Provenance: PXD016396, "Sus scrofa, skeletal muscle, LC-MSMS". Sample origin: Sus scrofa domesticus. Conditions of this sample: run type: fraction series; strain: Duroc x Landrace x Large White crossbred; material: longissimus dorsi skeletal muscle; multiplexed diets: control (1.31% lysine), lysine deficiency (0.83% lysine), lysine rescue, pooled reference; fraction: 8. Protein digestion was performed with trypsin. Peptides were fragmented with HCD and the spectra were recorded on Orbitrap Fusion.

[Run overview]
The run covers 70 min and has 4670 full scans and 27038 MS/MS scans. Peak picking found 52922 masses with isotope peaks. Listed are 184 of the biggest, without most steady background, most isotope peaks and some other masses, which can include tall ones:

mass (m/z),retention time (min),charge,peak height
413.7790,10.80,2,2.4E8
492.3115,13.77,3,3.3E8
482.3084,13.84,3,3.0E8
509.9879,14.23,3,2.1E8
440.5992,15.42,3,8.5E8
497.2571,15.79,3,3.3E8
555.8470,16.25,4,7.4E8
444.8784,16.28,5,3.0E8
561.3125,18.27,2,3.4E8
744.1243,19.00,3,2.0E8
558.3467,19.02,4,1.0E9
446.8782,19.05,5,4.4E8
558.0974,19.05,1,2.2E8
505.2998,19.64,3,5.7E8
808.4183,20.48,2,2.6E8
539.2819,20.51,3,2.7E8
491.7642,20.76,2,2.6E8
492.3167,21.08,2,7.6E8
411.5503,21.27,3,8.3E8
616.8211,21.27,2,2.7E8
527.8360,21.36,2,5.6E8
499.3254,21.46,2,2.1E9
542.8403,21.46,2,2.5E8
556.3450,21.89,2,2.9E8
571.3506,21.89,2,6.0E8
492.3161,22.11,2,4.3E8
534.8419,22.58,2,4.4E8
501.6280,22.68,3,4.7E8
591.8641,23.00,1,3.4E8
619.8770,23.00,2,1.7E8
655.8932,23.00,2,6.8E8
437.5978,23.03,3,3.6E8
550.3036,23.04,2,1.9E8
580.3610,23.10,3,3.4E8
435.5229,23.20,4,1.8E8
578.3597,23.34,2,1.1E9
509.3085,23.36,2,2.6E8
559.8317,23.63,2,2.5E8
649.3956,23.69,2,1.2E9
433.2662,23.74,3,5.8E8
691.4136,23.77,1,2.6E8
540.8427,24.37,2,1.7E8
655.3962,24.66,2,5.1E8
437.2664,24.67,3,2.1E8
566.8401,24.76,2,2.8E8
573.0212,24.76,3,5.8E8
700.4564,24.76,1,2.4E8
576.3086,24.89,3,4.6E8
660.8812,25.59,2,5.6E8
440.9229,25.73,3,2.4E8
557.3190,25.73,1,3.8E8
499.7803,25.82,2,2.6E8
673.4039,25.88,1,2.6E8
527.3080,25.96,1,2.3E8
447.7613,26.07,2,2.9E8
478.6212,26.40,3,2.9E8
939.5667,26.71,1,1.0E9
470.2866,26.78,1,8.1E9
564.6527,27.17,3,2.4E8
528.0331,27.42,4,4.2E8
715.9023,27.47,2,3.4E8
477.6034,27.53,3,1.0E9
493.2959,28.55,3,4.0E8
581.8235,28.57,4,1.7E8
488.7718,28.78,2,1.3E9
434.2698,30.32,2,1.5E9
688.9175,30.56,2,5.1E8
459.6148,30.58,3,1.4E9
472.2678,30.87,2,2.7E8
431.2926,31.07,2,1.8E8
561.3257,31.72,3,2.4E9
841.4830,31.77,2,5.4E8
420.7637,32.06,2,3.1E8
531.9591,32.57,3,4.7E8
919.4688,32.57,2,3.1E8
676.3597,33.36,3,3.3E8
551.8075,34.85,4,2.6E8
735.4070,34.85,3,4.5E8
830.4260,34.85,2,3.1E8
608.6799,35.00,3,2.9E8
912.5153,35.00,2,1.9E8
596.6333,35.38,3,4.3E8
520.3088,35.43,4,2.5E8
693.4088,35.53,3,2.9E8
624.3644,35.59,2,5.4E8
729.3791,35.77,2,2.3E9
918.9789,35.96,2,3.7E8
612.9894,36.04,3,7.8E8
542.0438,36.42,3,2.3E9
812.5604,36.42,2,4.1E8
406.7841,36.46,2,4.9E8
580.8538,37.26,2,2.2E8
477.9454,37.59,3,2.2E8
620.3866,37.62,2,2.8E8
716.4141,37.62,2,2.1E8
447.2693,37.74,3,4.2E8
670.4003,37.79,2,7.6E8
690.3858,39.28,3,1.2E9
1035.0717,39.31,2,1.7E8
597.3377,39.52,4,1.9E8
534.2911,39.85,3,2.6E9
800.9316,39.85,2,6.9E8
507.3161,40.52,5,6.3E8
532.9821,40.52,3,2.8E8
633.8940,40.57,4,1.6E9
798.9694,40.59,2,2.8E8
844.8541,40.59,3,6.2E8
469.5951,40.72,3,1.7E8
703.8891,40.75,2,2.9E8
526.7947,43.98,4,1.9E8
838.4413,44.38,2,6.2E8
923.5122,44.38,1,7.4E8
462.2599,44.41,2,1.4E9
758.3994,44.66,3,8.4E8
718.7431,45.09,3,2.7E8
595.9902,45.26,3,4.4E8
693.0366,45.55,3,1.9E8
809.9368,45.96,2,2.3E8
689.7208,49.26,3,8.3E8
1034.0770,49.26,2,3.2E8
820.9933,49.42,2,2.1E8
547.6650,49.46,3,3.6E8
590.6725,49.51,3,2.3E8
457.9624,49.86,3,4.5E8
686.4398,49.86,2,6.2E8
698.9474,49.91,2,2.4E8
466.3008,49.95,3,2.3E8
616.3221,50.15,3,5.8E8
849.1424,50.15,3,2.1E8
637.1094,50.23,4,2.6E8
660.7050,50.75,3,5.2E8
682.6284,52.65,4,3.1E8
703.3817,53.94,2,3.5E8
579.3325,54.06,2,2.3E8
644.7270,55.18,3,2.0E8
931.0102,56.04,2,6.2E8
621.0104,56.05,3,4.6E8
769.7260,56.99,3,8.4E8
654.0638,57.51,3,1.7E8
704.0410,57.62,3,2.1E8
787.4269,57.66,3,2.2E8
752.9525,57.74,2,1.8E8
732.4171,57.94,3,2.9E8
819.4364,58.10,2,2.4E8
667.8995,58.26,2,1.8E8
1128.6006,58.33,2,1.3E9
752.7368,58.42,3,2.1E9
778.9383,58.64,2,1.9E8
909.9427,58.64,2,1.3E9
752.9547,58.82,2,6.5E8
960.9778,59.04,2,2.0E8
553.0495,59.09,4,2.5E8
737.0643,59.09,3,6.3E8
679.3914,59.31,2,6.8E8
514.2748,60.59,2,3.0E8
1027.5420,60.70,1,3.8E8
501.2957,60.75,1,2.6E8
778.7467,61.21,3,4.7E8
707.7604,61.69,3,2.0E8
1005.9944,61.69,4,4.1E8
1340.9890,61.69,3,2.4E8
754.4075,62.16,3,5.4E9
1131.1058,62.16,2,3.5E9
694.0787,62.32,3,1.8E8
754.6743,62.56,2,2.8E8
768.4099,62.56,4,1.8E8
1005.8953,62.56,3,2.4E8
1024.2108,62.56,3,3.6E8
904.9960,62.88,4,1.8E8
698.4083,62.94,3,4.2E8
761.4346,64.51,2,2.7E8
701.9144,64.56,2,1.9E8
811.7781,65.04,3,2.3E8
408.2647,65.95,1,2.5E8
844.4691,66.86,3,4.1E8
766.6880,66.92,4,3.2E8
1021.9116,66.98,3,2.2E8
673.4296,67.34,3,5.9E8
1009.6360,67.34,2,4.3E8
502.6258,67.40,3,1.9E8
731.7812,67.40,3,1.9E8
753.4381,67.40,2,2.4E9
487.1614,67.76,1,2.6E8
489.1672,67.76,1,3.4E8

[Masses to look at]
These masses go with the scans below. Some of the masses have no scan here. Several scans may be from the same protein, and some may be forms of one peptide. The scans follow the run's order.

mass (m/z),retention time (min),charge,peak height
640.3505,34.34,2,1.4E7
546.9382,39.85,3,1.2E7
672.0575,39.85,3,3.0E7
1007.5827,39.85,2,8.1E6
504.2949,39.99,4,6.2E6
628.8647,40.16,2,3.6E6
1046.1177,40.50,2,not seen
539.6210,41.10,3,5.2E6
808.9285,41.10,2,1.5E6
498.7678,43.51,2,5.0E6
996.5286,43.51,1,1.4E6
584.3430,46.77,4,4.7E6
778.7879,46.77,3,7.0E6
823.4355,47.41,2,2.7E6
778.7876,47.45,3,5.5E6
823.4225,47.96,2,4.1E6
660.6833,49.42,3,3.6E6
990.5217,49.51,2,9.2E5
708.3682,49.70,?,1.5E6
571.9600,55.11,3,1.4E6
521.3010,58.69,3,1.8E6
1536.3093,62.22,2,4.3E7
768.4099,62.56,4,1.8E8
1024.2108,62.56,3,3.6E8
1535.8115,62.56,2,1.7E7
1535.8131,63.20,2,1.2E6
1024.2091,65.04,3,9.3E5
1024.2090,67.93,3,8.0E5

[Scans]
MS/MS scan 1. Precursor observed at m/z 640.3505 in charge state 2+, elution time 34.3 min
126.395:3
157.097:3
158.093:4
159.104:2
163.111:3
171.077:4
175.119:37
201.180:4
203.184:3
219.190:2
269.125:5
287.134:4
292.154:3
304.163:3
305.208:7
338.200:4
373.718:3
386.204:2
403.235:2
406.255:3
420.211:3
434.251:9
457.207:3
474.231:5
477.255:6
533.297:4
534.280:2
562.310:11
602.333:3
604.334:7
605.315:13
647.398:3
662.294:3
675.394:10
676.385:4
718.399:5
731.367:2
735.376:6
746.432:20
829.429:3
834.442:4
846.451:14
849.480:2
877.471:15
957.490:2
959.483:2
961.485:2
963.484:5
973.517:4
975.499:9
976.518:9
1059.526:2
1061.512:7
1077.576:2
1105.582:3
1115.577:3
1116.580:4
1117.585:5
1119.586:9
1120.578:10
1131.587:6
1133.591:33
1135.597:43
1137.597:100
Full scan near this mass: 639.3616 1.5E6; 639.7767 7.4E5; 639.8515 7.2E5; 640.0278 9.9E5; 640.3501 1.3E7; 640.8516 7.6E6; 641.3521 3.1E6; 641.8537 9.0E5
Best hit: (itraq8)-EQLAMVER 0.99
Source protein: Myosin-1 (MYH1, Q9TV61) (or a close relative)
Annotation: 175.119 y1; 304.163 y2; 403.235 y3; 534.280 y4; 605.315 y5; 718.399 y6; 846.451 y7; 434.251 b1; 562.310 b2; 675.394 b3; 746.432 b4; 877.471 b5; 1105.582 b7; 158.093 y1-NH3; 287.134 y2-NH3; 386.204 y3-NH3; 829.429 y7-NH3; 406.255 a1; 647.398 a3; 849.480 a5

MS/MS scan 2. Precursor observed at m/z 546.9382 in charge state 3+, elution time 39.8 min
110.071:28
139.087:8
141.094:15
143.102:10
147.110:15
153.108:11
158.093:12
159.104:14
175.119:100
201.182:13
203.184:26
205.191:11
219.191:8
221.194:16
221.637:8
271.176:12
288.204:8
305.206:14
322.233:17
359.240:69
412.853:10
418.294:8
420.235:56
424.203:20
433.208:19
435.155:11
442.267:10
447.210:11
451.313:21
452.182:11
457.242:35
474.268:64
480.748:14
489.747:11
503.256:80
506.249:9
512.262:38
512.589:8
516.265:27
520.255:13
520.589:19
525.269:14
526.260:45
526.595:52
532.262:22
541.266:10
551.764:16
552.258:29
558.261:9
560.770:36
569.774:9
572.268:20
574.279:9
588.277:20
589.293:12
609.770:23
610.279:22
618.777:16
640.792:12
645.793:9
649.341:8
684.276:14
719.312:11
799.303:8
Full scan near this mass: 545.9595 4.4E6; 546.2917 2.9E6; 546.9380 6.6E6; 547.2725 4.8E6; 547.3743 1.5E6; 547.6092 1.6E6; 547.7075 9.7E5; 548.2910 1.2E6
Best hit: (itraq8)-DTQIHLDDALR + a calcium ion in place of two protons (+37.947 Da) (site open) 0.30; alternatively (itraq8)-DTQLHLDDAIR + a calcium ion in place of two protons (+37.947 Da) (site open) 0.30; alternatively (itraq8)-DTQLHLDDALR plus a calcium ion in place of two protons (+37.947 Da), site not determined 0.30
Source protein: Myosin-1 (MYH1, Q9TV61) (or a close relative)
Annotation (top candidate): 175.119 y1; 288.204 y2; 359.240 y3; 474.268 y4; 649.341 b3; 640.792 b8^2; 158.093 y1-NH3; 271.176 y2-NH3; 457.242 y4-NH3; 541.266 prec-NH3^3; 110.071 imm H

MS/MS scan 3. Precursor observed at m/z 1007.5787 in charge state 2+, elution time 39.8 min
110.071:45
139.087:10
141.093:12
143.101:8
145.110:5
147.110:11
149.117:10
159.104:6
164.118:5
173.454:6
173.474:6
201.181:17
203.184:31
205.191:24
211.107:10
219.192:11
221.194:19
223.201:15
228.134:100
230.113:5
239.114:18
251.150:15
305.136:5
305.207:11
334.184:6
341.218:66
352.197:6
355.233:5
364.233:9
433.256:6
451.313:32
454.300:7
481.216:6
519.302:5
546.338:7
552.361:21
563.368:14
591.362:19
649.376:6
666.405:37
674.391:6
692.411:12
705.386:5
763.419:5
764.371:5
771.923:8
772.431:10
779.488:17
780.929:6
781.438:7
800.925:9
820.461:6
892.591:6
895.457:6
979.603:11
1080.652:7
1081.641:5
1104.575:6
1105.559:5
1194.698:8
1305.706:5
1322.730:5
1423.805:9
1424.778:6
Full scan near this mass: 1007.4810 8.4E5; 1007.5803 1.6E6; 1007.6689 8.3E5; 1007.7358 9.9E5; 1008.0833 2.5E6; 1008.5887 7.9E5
Best hit: VQLLHTQNTSLINTK(itraq8) 0.99
Source protein: Myosin-1 (MYH1, Q9TV61) (or a close relative)
Annotation: 451.313 y1; 552.361 y2; 666.405 y3; 779.488 y4; 892.591 y5; 979.603 y6; 1080.652 y7; 1194.698 y8; 1423.805 y10; 780.929 y11^2; 228.134 b2; 341.218 b3; 454.300 b4; 591.362 b5; 692.411 b6; 820.461 b7; 649.376 y3-NH3; 1305.706 y9-NH3; 771.923 y11-H2O^2; 772.431 y11-NH3^2; 211.107 b2-NH3; 674.391 b6-H2O; 1104.575 b10-H2O; 1105.559 b10-NH3; 563.368 a5; 230.113 TQ internal; 239.114 HT internal; 251.150 LH internal; 334.184 LHT-H2O internal; 352.197 LHT internal; 355.233 QLL internal; 364.233 LLH internal; 481.216 HTQN internal; 110.071 imm H

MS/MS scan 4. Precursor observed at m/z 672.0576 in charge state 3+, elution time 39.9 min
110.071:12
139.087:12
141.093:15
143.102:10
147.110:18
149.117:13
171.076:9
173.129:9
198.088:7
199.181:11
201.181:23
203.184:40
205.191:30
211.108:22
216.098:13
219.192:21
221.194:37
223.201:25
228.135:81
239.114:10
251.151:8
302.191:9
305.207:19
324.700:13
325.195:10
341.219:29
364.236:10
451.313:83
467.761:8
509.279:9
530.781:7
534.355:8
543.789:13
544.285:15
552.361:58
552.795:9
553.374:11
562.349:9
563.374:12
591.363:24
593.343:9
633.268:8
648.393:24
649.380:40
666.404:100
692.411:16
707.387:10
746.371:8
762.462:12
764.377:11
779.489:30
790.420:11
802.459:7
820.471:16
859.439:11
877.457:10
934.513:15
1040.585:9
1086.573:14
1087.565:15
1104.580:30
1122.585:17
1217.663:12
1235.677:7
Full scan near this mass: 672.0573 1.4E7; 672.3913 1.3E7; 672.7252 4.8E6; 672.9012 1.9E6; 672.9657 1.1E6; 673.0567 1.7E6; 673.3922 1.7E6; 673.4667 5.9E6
The same neutral mass as scan 3, at another charge and at about the same time. Shared peaks include that scan's b3, b5, b6, b7, y1, y2, y3 and y4.
Best hit: VQLLHTQNTSLINTK(itraq8) 0.99
Source protein: Myosin-1 (MYH1, Q9TV61) (or a close relative)
Annotation: 451.313 y1; 552.361 y2; 666.404 y3; 779.489 y4; 228.135 b2; 341.219 b3; 591.363 b5; 692.411 b6; 820.471 b7; 934.513 b8; 467.761 b8^2; 1122.585 b10; 1235.677 b11; 534.355 y2-H2O; 648.393 y3-H2O; 649.380 y3-NH3; 324.700 y3-H2O^2; 325.195 y3-NH3^2; 762.462 y4-NH3; 211.108 b2-NH3; 802.459 b7-H2O; 509.279 b9-H2O^2; 1104.580 b10-H2O; 552.795 b10-H2O^2; 1217.663 b11-H2O; 198.088 NT-H2O internal; 216.098 NT internal; 239.114 HT internal; 251.151 LH internal; 364.236 LLH internal; 110.071 imm H

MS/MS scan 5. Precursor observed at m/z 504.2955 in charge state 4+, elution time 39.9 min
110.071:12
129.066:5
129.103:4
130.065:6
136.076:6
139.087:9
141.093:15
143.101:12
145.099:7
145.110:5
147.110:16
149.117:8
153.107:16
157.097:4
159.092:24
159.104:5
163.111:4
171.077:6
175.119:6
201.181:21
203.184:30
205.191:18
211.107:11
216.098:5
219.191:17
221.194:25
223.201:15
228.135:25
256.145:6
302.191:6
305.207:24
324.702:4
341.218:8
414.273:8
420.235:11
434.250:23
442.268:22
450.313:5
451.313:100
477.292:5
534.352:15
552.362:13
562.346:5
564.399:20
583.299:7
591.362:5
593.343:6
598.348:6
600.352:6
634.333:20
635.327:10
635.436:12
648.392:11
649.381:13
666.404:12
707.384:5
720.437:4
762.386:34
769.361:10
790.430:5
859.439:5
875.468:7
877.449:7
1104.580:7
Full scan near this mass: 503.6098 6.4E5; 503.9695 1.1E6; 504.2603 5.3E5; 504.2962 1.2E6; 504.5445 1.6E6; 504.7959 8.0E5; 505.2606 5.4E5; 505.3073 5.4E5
The same neutral mass as scan 4, at another charge and at about the same time. Shared peaks include scan 4's b2, b3, b5, y1, y2 and y3.
Best hit: VQLLHTQNTSLINTK(itraq8) 0.90
Source protein: Myosin-1 (MYH1, Q9TV61) (or a close relative)
Annotation: 451.313 y1; 552.362 y2; 666.404 y3; 228.135 b2; 341.218 b3; 591.362 b5; 534.352 y2-H2O; 648.392 y3-H2O; 649.381 y3-NH3; 324.702 y3-H2O^2; 211.107 b2-NH3; 1104.580 b10-H2O; 442.268 LINT internal; 110.071 imm H

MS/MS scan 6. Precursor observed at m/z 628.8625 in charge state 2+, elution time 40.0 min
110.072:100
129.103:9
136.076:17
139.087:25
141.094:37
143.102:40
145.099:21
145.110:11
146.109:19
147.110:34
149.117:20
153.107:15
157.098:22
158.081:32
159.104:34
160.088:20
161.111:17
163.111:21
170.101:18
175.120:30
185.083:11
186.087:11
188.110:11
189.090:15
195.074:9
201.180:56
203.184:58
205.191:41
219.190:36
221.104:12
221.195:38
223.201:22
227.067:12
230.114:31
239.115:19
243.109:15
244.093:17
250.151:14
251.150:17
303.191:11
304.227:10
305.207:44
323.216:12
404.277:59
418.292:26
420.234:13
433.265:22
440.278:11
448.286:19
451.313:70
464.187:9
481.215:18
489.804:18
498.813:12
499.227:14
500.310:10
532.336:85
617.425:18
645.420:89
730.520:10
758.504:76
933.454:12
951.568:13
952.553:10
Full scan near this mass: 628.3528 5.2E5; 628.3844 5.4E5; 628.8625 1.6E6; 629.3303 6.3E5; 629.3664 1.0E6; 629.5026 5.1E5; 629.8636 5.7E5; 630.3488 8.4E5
Best hit: (itraq8)-VQLLHTQN 0.98
Source protein: Myosin-1 (MYH1, Q9TV61) (or a close relative)
Annotation: 499.227 y4; 404.277 b1; 532.336 b2; 645.420 b3; 758.504 b4; 448.286 b5^2; 498.813 b6^2; 243.109 y2-H2O; 244.093 y2-NH3; 481.215 y4-H2O; 489.804 b6-H2O^2; 617.425 a3; 110.072 imm H

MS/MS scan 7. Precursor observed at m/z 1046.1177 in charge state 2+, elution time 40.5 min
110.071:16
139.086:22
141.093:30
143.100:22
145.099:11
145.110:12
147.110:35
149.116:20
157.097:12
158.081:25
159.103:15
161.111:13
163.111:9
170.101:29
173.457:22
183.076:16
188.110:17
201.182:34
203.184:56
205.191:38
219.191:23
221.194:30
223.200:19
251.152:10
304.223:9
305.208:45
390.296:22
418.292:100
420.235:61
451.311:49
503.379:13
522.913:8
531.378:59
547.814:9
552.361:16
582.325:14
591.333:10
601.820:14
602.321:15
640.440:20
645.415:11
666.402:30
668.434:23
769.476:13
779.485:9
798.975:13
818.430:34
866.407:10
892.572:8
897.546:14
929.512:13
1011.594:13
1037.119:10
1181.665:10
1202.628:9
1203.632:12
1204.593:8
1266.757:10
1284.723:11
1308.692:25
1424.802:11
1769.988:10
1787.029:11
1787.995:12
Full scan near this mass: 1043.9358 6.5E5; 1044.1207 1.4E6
Relative to scan 5, this peptide measures about 77.07 Da heavier. The peaks in common include scan 5's y1, y2 and y3. Shifted by that mass: scan 5's b3 to 418.292 (b1 here), b5 to 668.434 (b3 here).
Best hit: (itraq8)-LLHTQNTSLINTK(itraq8) 0.99
Source protein: Myosin-1 (MYH1, Q9TV61) (or a close relative)
Annotation: 451.311 y1; 552.361 y2; 666.402 y3; 779.485 y4; 892.572 y5; 418.292 b1; 531.378 b2; 668.434 b3; 769.476 b4; 897.546 b5; 1011.594 b6; 547.814 b7-H2O^2; 1181.665 b8-H2O; 591.333 b8-H2O^2; 390.296 a1; 503.379 a2; 640.440 a3; 1037.119 prec-H2O^2; 110.071 imm H; 305.208 whole tag

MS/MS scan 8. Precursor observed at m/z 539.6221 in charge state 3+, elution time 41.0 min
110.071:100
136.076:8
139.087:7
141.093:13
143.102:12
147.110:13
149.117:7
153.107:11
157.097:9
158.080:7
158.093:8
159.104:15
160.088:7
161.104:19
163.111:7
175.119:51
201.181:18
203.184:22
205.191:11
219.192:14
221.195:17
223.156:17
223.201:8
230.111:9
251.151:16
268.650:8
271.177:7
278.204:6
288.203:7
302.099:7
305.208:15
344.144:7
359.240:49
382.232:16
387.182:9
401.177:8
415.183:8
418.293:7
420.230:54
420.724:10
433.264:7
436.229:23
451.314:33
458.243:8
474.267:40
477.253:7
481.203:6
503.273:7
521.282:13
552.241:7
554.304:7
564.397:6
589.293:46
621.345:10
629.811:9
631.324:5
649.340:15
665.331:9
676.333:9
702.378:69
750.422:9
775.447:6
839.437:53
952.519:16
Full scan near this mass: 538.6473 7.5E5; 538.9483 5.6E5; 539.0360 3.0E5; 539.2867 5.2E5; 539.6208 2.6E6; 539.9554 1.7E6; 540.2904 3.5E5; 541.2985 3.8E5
Best hit: unknown

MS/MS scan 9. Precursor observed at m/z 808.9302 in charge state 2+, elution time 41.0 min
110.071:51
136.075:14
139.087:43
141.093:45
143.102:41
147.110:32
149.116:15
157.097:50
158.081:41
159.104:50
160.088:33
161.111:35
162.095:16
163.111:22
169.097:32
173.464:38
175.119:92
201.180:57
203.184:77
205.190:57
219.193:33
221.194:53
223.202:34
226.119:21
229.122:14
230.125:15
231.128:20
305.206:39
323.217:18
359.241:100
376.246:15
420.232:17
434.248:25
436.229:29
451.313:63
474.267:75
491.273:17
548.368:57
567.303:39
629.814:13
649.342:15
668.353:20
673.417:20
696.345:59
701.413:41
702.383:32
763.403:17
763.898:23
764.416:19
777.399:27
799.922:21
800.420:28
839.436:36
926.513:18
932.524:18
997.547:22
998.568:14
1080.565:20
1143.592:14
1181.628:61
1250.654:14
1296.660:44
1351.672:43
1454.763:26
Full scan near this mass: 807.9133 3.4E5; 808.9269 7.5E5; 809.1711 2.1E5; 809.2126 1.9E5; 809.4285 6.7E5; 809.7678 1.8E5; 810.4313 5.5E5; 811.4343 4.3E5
Best hit: unknown

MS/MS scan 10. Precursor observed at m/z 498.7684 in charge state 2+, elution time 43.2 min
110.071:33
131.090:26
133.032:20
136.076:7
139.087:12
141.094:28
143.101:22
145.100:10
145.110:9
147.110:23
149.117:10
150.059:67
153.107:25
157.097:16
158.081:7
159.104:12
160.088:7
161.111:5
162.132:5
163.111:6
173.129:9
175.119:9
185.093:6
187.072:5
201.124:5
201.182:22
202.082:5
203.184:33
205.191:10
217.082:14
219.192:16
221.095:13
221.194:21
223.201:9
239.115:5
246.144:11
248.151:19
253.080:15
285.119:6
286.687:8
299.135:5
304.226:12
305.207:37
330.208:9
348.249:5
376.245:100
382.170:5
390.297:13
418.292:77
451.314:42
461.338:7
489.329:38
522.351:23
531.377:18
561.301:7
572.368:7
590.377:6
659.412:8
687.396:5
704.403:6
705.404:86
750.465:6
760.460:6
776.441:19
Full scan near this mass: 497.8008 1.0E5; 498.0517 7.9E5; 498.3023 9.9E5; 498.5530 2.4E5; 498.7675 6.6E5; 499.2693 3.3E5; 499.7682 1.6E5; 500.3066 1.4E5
Best hit: (itraq8)-AITDAAM 0.98
Source protein: Myosin-1 (MYH1, Q9TV61) (or a close relative)
Annotation: 150.059 y1; 221.095 y2; 376.245 b1; 489.329 b2; 590.377 b3; 705.404 b4; 776.441 b5; 572.368 b3-H2O; 687.396 b4-H2O; 348.249 a1; 461.338 a2

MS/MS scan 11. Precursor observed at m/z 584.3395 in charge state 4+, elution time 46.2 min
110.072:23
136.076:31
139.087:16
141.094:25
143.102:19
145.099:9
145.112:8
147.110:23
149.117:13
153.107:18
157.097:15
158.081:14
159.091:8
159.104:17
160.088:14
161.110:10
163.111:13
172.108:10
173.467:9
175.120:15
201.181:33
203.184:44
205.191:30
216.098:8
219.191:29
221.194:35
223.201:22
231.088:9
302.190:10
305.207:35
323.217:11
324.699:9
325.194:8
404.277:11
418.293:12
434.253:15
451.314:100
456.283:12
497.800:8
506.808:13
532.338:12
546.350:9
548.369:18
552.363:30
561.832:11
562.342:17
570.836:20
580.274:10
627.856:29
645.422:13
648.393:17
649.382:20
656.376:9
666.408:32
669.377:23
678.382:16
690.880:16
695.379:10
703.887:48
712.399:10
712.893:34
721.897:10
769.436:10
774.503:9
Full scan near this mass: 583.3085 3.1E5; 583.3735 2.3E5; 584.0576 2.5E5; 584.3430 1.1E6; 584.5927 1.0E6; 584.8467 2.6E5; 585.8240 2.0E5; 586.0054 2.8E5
Against scan 5, the neutral mass is about 320.18 Da heavier. The peaks in common include that scan's y1, y2 and y3.
Best hit: (itraq8)-VQLLH(ox)TQNTSLINTK(itraq8) 0.55
Source protein: Myosin-1 (MYH1, Q9TV61) (or a close relative), if the peptide is right
Annotation: 451.314 y1; 552.363 y2; 666.408 y3; 712.399 y10^2; 404.277 b1; 532.338 b2; 645.422 b3; 456.283 b5^2; 506.808 b6^2; 570.836 b7^2; 627.856 b8^2; 678.382 b9^2; 721.897 b10^2; 648.393 y3-H2O; 649.382 y3-NH3; 324.699 y3-H2O^2; 325.194 y3-NH3^2; 703.887 y10-NH3^2; 497.800 b6-H2O^2; 561.832 b7-H2O^2; 669.377 b9-H2O^2; 712.893 b10-H2O^2; 769.436 b11-H2O^2; 216.098 NT internal; 110.072 imm H

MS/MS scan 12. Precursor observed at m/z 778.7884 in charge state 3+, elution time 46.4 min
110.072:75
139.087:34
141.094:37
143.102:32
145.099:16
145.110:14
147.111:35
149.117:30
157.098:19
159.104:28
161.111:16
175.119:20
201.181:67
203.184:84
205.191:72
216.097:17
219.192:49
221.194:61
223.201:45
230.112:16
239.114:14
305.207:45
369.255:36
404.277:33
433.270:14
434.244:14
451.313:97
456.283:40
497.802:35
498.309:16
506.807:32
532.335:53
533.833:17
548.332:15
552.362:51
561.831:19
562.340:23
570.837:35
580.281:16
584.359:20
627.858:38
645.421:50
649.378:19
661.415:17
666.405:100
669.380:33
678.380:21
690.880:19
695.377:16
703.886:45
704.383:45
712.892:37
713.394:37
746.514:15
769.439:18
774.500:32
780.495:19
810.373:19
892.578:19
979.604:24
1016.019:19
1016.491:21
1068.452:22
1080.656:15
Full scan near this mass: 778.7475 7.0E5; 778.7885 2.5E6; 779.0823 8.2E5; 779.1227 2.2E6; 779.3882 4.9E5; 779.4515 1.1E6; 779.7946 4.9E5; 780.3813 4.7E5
Best hit: (itraq8)-VQLLH(ox)TQNTSLINTK(itraq8) 0.30
Source protein: Myosin-1 (MYH1, Q9TV61) (or a close relative), if the peptide is right
Annotation: 451.313 y1; 552.362 y2; 666.405 y3; 892.578 y5; 979.604 y6; 1080.656 y7; 404.277 b1; 532.335 b2; 645.421 b3; 456.283 b5^2; 506.807 b6^2; 570.837 b7^2; 627.858 b8^2; 678.380 b9^2; 649.378 y3-NH3; 703.886 y10-NH3^2; 497.802 b6-H2O^2; 561.831 b7-H2O^2; 669.380 b9-H2O^2; 712.892 b10-H2O^2; 713.394 b10-NH3^2; 769.439 b11-H2O^2; 216.097 NT internal; 230.112 TQ internal; 110.072 imm H; 704.383 y10-NH3^2 M+1

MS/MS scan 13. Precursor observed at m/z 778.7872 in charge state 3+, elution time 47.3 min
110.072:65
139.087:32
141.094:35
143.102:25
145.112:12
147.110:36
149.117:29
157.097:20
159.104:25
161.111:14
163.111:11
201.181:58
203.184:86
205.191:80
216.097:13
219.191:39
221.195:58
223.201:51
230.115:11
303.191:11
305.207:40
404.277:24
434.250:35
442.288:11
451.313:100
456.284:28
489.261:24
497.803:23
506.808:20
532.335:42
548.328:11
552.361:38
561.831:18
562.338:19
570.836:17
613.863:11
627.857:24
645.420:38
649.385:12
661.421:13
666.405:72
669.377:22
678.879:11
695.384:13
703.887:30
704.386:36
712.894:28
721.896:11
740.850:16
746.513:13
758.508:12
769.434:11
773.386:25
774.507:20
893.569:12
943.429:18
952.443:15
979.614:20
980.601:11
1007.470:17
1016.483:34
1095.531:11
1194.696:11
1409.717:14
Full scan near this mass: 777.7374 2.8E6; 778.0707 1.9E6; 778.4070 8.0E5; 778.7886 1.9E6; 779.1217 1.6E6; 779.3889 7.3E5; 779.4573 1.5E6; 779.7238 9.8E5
Against scan 5, this peptide measures about 320.19 Da heavier. Shared peaks include that scan's y1, y2 and y3.
Best hit: (itraq8)-VQLLH(ox)TQNTSLINTK(itraq8) 0.70
Source protein: Myosin-1 (MYH1, Q9TV61) (or a close relative), if the peptide is right
Annotation: 451.313 y1; 552.361 y2; 666.405 y3; 979.614 y6; 1194.696 y8; 404.277 b1; 532.335 b2; 645.420 b3; 758.508 b4; 456.284 b5^2; 506.808 b6^2; 570.836 b7^2; 627.857 b8^2; 721.896 b10^2; 649.385 y3-NH3; 703.887 y10-NH3^2; 497.803 b6-H2O^2; 561.831 b7-H2O^2; 669.377 b9-H2O^2; 712.894 b10-H2O^2; 769.434 b11-H2O^2; 110.072 imm H; 704.386 y10-NH3^2 M+1

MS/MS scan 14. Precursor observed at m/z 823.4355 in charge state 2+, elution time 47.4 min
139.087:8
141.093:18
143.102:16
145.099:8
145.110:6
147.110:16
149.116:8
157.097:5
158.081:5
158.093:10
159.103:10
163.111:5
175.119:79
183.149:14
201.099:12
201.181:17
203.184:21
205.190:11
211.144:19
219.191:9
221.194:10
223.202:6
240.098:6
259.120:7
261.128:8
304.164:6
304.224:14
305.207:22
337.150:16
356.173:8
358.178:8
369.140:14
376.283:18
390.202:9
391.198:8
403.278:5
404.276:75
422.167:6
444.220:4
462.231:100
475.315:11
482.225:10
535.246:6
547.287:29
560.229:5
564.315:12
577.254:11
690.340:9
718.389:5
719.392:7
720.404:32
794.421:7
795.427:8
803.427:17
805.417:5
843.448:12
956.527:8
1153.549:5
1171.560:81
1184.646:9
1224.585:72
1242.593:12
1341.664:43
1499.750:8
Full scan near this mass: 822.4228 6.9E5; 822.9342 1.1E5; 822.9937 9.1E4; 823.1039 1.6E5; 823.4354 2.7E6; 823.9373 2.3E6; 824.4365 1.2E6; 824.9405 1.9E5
Best hit: (itraq8)-VAEQE(-h2o)LLDASER 0.50; alternatively (itraq8)-VAE(-h2o)QELLDASER 0.35
Source protein: Myosin-1 (MYH1, Q9TV61) (or a close relative)
Annotation (top candidate): 175.119 y1; 304.164 y2; 391.198 y3; 462.231 y4; 577.254 y5; 690.340 y6; 803.427 y7; 1171.560 y10; 1242.593 y11; 404.276 b1; 475.315 b2; 843.448 b5; 956.527 b6; 1184.646 b8; 158.093 y1-NH3; 444.220 y4-H2O; 560.229 y5-NH3; 1153.549 y10-H2O; 1224.585 y11-H2O; 376.283 a1; 240.098 QE(-h2o) internal; 369.140 EQE(-h2o) internal; 482.225 EQE(-h2o)L internal

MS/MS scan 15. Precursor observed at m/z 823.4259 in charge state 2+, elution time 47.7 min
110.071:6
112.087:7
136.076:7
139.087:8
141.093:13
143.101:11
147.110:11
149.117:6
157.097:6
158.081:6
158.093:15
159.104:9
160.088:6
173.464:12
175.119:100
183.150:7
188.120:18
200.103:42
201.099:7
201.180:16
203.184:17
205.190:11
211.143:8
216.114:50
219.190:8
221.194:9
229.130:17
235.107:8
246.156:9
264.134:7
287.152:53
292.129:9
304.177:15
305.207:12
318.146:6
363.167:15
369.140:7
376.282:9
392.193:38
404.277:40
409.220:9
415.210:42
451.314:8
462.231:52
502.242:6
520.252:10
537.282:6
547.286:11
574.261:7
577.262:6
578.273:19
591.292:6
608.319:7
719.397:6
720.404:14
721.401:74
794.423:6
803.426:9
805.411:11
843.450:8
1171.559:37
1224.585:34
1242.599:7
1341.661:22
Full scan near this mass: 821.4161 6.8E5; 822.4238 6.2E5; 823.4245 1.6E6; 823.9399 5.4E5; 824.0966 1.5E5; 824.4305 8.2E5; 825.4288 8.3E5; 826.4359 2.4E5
Best hit: (itraq8)-VAEQE(-h2o)LLDASER 0.50; alternatively (itraq8)-VAE(-h2o)QELLDASER 0.40
Source protein: Myosin-1 (MYH1, Q9TV61) (or a close relative)
Annotation (top candidate): 175.119 y1; 462.231 y4; 577.262 y5; 803.426 y7; 1171.559 y10; 1242.599 y11; 843.450 b5; 158.093 y1-NH3; 1224.585 y11-H2O; 369.140 EQE(-h2o) internal; 112.087 imm R-NH3

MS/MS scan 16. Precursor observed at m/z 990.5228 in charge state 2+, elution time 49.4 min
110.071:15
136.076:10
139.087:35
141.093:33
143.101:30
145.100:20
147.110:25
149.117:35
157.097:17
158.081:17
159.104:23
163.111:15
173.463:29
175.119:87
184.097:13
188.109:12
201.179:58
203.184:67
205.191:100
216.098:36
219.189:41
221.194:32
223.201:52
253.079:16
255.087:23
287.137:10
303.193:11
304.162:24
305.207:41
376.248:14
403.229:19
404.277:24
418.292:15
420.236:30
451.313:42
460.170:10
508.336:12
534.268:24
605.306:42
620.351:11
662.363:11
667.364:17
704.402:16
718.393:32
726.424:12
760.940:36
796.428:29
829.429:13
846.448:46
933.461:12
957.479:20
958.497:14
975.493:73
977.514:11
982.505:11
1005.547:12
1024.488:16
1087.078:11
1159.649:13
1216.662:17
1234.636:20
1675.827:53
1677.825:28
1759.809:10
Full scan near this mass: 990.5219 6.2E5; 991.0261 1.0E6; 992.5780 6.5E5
Against scan 1, this peptide measures about 700.34 Da heavier. The peaks in common include that scan's y1, y2, y3, y4, y5, y6 and y7.
Best hit: SQEDLK(itraq8)EQLAMVER 0.99
Source protein: Myosin-1 (MYH1, Q9TV61)
Annotation: 175.119 y1; 304.162 y2; 403.229 y3; 534.268 y4; 605.306 y5; 718.393 y6; 846.448 y7; 975.493 y8; 704.402 y9^2; 760.940 y10^2; 216.098 b2; 460.170 b4; 1005.547 b6; 287.137 y2-NH3; 829.429 y7-NH3; 957.479 y8-H2O

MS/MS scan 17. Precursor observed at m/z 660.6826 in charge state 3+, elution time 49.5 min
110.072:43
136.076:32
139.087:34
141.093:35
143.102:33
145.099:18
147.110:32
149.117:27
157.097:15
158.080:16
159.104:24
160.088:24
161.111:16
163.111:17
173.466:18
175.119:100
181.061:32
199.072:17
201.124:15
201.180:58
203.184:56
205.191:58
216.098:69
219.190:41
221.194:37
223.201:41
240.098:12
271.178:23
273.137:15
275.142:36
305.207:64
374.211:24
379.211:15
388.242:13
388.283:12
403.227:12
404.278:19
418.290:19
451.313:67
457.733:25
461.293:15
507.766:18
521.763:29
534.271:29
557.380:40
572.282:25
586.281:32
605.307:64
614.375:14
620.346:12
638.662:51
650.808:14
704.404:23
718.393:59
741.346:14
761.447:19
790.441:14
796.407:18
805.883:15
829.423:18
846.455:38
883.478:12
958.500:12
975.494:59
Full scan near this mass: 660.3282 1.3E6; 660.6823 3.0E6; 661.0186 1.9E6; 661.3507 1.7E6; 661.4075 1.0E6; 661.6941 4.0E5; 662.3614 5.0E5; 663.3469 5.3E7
The same neutral mass as scan 16, at another charge and at about the same time. Recurring here: that scan's y1, y3, y4, y5, y6, y7, y8 and y9^2.
Best hit: SQEDLK(itraq8)EQLAMVER 0.99
Source protein: Myosin-1 (MYH1, Q9TV61)
Annotation: 175.119 y1; 403.227 y3; 534.271 y4; 605.307 y5; 718.393 y6; 846.455 y7; 975.494 y8; 704.404 y9^2; 216.098 b2; 829.423 y7-NH3; 199.072 b2-NH3

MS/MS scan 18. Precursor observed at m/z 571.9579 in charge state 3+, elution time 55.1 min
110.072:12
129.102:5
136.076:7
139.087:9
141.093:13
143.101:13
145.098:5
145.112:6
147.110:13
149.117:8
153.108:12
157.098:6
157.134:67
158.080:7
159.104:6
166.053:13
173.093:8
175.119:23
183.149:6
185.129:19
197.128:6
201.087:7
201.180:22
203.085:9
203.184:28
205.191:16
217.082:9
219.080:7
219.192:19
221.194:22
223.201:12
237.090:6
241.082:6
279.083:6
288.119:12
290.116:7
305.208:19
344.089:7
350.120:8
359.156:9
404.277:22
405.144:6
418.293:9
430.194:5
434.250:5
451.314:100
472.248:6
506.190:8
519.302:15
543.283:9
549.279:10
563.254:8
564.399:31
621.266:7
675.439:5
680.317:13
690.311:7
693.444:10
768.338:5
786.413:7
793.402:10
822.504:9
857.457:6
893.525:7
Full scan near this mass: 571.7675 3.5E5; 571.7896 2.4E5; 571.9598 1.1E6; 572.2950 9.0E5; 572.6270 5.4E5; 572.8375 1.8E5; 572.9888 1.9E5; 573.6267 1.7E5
Best hit: AITDAAM(ox)MAEELK(itraq8) 0.75; alternatively AITDAAMM(ox)AEELK(itraq8) 0.20
Source protein: Myosin-1 (MYH1, Q9TV61) (or a close relative)
Annotation (top candidate): 451.314 y1; 564.399 y2; 693.444 y3; 822.504 y4; 893.525 y5; 185.129 b2; 472.248 b5; 543.283 b6; 690.311 b7; 675.439 y3-H2O; 157.134 a2; 288.119 TDA internal; 290.116 AAM(ox) internal; 350.120 AM(ox)M internal; 359.156 TDAA internal; 405.144 DAAM(ox) internal

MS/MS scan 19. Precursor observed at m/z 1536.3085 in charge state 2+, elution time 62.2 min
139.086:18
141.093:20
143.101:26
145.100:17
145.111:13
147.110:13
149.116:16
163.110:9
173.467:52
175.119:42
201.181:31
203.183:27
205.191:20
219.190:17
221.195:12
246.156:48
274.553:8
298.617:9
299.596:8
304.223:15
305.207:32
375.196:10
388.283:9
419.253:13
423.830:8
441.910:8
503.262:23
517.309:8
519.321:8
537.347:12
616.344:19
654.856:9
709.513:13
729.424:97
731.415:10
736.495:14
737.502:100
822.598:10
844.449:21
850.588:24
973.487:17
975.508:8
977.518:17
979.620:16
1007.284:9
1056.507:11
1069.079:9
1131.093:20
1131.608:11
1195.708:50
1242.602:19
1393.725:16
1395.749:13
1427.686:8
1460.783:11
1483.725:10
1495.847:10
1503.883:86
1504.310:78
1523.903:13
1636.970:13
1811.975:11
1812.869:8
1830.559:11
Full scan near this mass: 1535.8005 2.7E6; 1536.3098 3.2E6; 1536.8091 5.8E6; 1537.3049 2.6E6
Best hit: (itraq8)-K(itraq8)LETDISQIQGEM(ox)EDIIQEAR isolated at M+1 0.98
Source protein: Myosin-1 (MYH1, Q9TV61)
Annotation: 175.119 y1; 246.156 y2; 375.196 y3; 503.262 y4; 616.344 y5; 729.424 y6; 844.449 y7; 973.487 y8; 737.502 b1; 850.588 b2; 1195.708 b5; 1523.903 b8; 1636.970 b9; 1242.602 y11-CH4SO; 709.513 a1; 822.598 a2

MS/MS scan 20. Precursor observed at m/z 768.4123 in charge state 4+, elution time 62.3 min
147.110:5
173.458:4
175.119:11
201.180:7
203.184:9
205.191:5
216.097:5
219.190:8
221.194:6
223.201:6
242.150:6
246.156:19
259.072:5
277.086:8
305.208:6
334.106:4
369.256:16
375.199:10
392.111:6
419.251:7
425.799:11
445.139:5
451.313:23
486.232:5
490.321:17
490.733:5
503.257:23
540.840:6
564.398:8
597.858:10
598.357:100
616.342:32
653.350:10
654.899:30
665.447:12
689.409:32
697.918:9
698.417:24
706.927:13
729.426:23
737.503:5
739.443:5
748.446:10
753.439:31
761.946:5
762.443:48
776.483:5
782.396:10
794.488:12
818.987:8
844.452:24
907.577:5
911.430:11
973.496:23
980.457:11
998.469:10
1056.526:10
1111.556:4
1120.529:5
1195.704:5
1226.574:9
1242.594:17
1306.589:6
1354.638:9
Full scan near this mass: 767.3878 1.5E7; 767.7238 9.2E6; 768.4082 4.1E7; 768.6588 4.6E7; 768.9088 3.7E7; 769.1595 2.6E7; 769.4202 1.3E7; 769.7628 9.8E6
Best hit: (itraq8)-K(itraq8)LETDISQIQGEM(ox)EDIIQEAR 0.99
Source protein: Myosin-1 (MYH1, Q9TV61)
Annotation: 175.119 y1; 246.156 y2; 375.199 y3; 503.257 y4; 616.342 y5; 729.426 y6; 844.452 y7; 973.496 y8; 1120.529 y9; 1306.589 y11; 737.503 b1; 369.256 b1^2; 425.799 b2^2; 490.321 b3^2; 540.840 b4^2; 1195.704 b5; 598.357 b5^2; 654.899 b6^2; 698.417 b7^2; 762.443 b8^2; 818.987 b9^2; 486.232 y4-NH3; 1056.526 y9-CH4SO; 1242.594 y11-CH4SO; 689.409 b7-H2O^2; 753.439 b8-H2O^2; 216.097 SQ internal; 242.150 QI internal; 259.072 EM(ox)-H2O internal; 277.086 EM(ox) internal; 334.106 GEM(ox) internal; 392.111 M(ox)ED internal

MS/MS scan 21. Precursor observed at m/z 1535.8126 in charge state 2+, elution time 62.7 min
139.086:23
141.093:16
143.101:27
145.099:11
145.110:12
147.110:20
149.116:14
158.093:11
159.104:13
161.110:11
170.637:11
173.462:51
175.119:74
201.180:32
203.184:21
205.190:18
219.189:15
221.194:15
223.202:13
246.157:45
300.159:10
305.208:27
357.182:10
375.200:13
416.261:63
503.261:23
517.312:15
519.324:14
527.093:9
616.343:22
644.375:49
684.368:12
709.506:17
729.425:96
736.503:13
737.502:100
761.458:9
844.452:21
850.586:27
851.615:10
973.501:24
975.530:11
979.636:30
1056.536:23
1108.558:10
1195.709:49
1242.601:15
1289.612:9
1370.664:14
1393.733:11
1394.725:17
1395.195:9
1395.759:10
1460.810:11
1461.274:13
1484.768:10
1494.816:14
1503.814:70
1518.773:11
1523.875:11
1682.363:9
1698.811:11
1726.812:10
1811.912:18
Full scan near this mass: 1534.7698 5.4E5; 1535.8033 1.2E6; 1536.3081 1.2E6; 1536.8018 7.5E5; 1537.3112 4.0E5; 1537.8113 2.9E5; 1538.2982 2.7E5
Same neutral mass as scan 20, in a different charge state and at about the same time. Shared peaks include that scan's y1, y2, y3, y4, y5, y6, y7 and y8.
Best hit: (itraq8)-K(itraq8)LETDISQIQGEM(ox)EDIIQEAR 0.99
Source protein: Myosin-1 (MYH1, Q9TV61)
Annotation: 175.119 y1; 246.157 y2; 375.200 y3; 503.261 y4; 616.343 y5; 729.425 y6; 844.452 y7; 973.501 y8; 737.502 b1; 850.586 b2; 979.636 b3; 1195.709 b5; 1523.875 b8; 158.093 y1-NH3; 357.182 y3-H2O; 1056.536 y9-CH4SO; 1242.601 y11-CH4SO; 1811.912 y16-CH4SO; 709.506 a1; 1503.814 prec-CH4SO^2

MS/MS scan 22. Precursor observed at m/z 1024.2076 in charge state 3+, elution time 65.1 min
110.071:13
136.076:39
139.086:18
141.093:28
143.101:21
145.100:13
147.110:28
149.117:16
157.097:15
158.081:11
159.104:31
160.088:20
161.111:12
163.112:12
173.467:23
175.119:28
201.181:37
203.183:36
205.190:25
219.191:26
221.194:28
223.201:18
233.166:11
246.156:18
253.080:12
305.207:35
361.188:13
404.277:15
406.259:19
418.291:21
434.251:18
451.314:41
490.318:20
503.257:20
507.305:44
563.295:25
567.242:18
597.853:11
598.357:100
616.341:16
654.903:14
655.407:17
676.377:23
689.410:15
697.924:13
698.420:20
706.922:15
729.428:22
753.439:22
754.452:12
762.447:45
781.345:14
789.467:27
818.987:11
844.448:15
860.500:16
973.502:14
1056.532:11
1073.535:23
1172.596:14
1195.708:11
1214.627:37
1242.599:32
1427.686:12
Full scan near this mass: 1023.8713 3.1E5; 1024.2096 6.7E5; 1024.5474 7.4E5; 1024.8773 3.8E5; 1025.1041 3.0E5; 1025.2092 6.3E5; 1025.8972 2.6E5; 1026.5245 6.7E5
Same neutral mass as scan 21, in a different charge state, but 2 min later. Recurring here: scan 21's b5, y1, y2, y4, y5, y6, y7 and y8.
Best hit: (itraq8)-K(itraq8)LETDISQIQGEM(ox)EDIIQEAR 0.99
Source protein: Myosin-1 (MYH1, Q9TV61)
Annotation: 175.119 y1; 246.156 y2; 503.257 y4; 616.341 y5; 729.428 y6; 844.448 y7; 973.502 y8; 490.318 b3^2; 1195.708 b5; 598.357 b5^2; 654.903 b6^2; 698.420 b7^2; 762.447 b8^2; 818.987 b9^2; 1056.532 y9-CH4SO; 1242.599 y11-CH4SO; 689.410 b7-H2O^2; 753.439 b8-H2O^2; 655.407 b6^2 M+1

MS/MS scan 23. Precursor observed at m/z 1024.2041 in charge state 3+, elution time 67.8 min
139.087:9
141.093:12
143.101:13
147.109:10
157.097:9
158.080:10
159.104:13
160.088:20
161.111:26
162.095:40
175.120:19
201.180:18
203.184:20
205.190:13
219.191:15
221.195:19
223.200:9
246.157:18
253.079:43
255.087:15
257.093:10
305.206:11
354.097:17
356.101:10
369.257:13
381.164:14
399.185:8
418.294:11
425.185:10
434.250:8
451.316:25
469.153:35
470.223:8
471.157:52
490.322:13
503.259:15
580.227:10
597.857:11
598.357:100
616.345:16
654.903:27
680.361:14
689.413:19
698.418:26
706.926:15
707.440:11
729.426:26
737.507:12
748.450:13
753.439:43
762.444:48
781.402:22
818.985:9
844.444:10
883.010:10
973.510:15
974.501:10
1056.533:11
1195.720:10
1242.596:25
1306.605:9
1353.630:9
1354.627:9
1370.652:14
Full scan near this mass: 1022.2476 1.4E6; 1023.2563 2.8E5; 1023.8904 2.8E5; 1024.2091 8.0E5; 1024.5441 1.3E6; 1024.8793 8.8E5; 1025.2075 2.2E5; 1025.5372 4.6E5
The same precursor as scan 22, but 3 min later. Recurring here: that scan's b9^2, y1, y2, y4, y5, y6, y7 and y8.
Best hit: (itraq8)-K(itraq8)LETDISQIQGEM(ox)EDIIQEAR 0.99
Source protein: Myosin-1 (MYH1, Q9TV61)
Annotation: 175.120 y1; 246.157 y2; 503.259 y4; 616.345 y5; 729.426 y6; 844.444 y7; 973.510 y8; 1306.605 y11; 737.507 b1; 369.257 b1^2; 490.322 b3^2; 1195.720 b5; 598.357 b5^2; 654.903 b6^2; 698.418 b7^2; 762.444 b8^2; 818.985 b9^2; 883.010 b10^2; 1056.533 y9-CH4SO; 1242.596 y11-CH4SO; 1370.652 y12-CH4SO; 689.413 b7-H2O^2; 753.439 b8-H2O^2

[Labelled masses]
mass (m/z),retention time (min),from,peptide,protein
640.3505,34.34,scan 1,(itraq8)-EQLAMVER,MYH1 (or a close relative)
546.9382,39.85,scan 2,"(itraq8)-DTQIHLDDALR, carrying a calcium ion in place of two protons (+37.947 Da) at an undetermined site (I or L uncertain)",MYH1 (or a close relative)
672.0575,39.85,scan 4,VQLLHTQNTSLINTK(itraq8),MYH1 (or a close relative)
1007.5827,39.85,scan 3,VQLLHTQNTSLINTK(itraq8),MYH1 (or a close relative)
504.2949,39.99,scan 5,VQLLHTQNTSLINTK(itraq8),MYH1 (or a close relative)
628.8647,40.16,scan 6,(itraq8)-VQLLHTQN,MYH1 (or a close relative)
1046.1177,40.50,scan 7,(itraq8)-LLHTQNTSLINTK(itraq8),MYH1 (or a close relative)
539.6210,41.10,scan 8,unassigned,-
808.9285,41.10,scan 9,unassigned,-
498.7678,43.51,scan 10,(itraq8)-AITDAAM,MYH1 (or a close relative)
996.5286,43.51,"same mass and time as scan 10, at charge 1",(itraq8)-AITDAAM,MYH1 (or a close relative)
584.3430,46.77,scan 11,(itraq8)-VQLLH(ox)TQNTSLINTK(itraq8) (uncertain),"MYH1 (or a close relative), if the peptide is right"
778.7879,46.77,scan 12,(itraq8)-VQLLH(ox)TQNTSLINTK(itraq8) (only a guess),"MYH1 (or a close relative), if the peptide is right"
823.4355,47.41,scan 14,(itraq8)-VAEQE(-h2o)LLDASER (site uncertain),MYH1 (or a close relative)
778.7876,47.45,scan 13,(itraq8)-VQLLH(ox)TQNTSLINTK(itraq8) (uncertain),"MYH1 (or a close relative), if the peptide is right"
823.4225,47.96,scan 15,(itraq8)-VAEQE(-h2o)LLDASER (site uncertain),MYH1 (or a close relative)
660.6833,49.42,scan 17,SQEDLK(itraq8)EQLAMVER,MYH1
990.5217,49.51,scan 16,SQEDLK(itraq8)EQLAMVER,MYH1
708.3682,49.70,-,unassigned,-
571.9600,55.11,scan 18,AITDAAM(ox)MAEELK(itraq8) (site uncertain),MYH1 (or a close relative)
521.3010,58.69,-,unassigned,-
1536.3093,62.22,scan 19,(itraq8)-K(itraq8)LETDISQIQGEM(ox)EDIIQEAR isolated at M+1,MYH1
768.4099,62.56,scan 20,(itraq8)-K(itraq8)LETDISQIQGEM(ox)EDIIQEAR,MYH1
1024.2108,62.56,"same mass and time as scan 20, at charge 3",(itraq8)-K(itraq8)LETDISQIQGEM(ox)EDIIQEAR,MYH1
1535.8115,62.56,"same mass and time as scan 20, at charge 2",(itraq8)-K(itraq8)LETDISQIQGEM(ox)EDIIQEAR,MYH1
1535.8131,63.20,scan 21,(itraq8)-K(itraq8)LETDISQIQGEM(ox)EDIIQEAR,MYH1
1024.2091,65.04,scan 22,(itraq8)-K(itraq8)LETDISQIQGEM(ox)EDIIQEAR,MYH1
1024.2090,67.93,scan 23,(itraq8)-K(itraq8)LETDISQIQGEM(ox)EDIIQEAR,MYH1

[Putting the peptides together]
- Scans 1, 2, 3, 4, 5, 6, 7, 10, 14, 15, 16, 17, 18, 19, 20, 21, 22 and 23: 10 peptides of Myosin-1 (MYH1, Q9TV61). These scans cover residues 1656-1680, 1705-1731, 1733-1753 and 1762-1774 of its 1939 residues. 8 of the peptides could also come from a close relative. Scans 11, 12 and 13 may belong here too.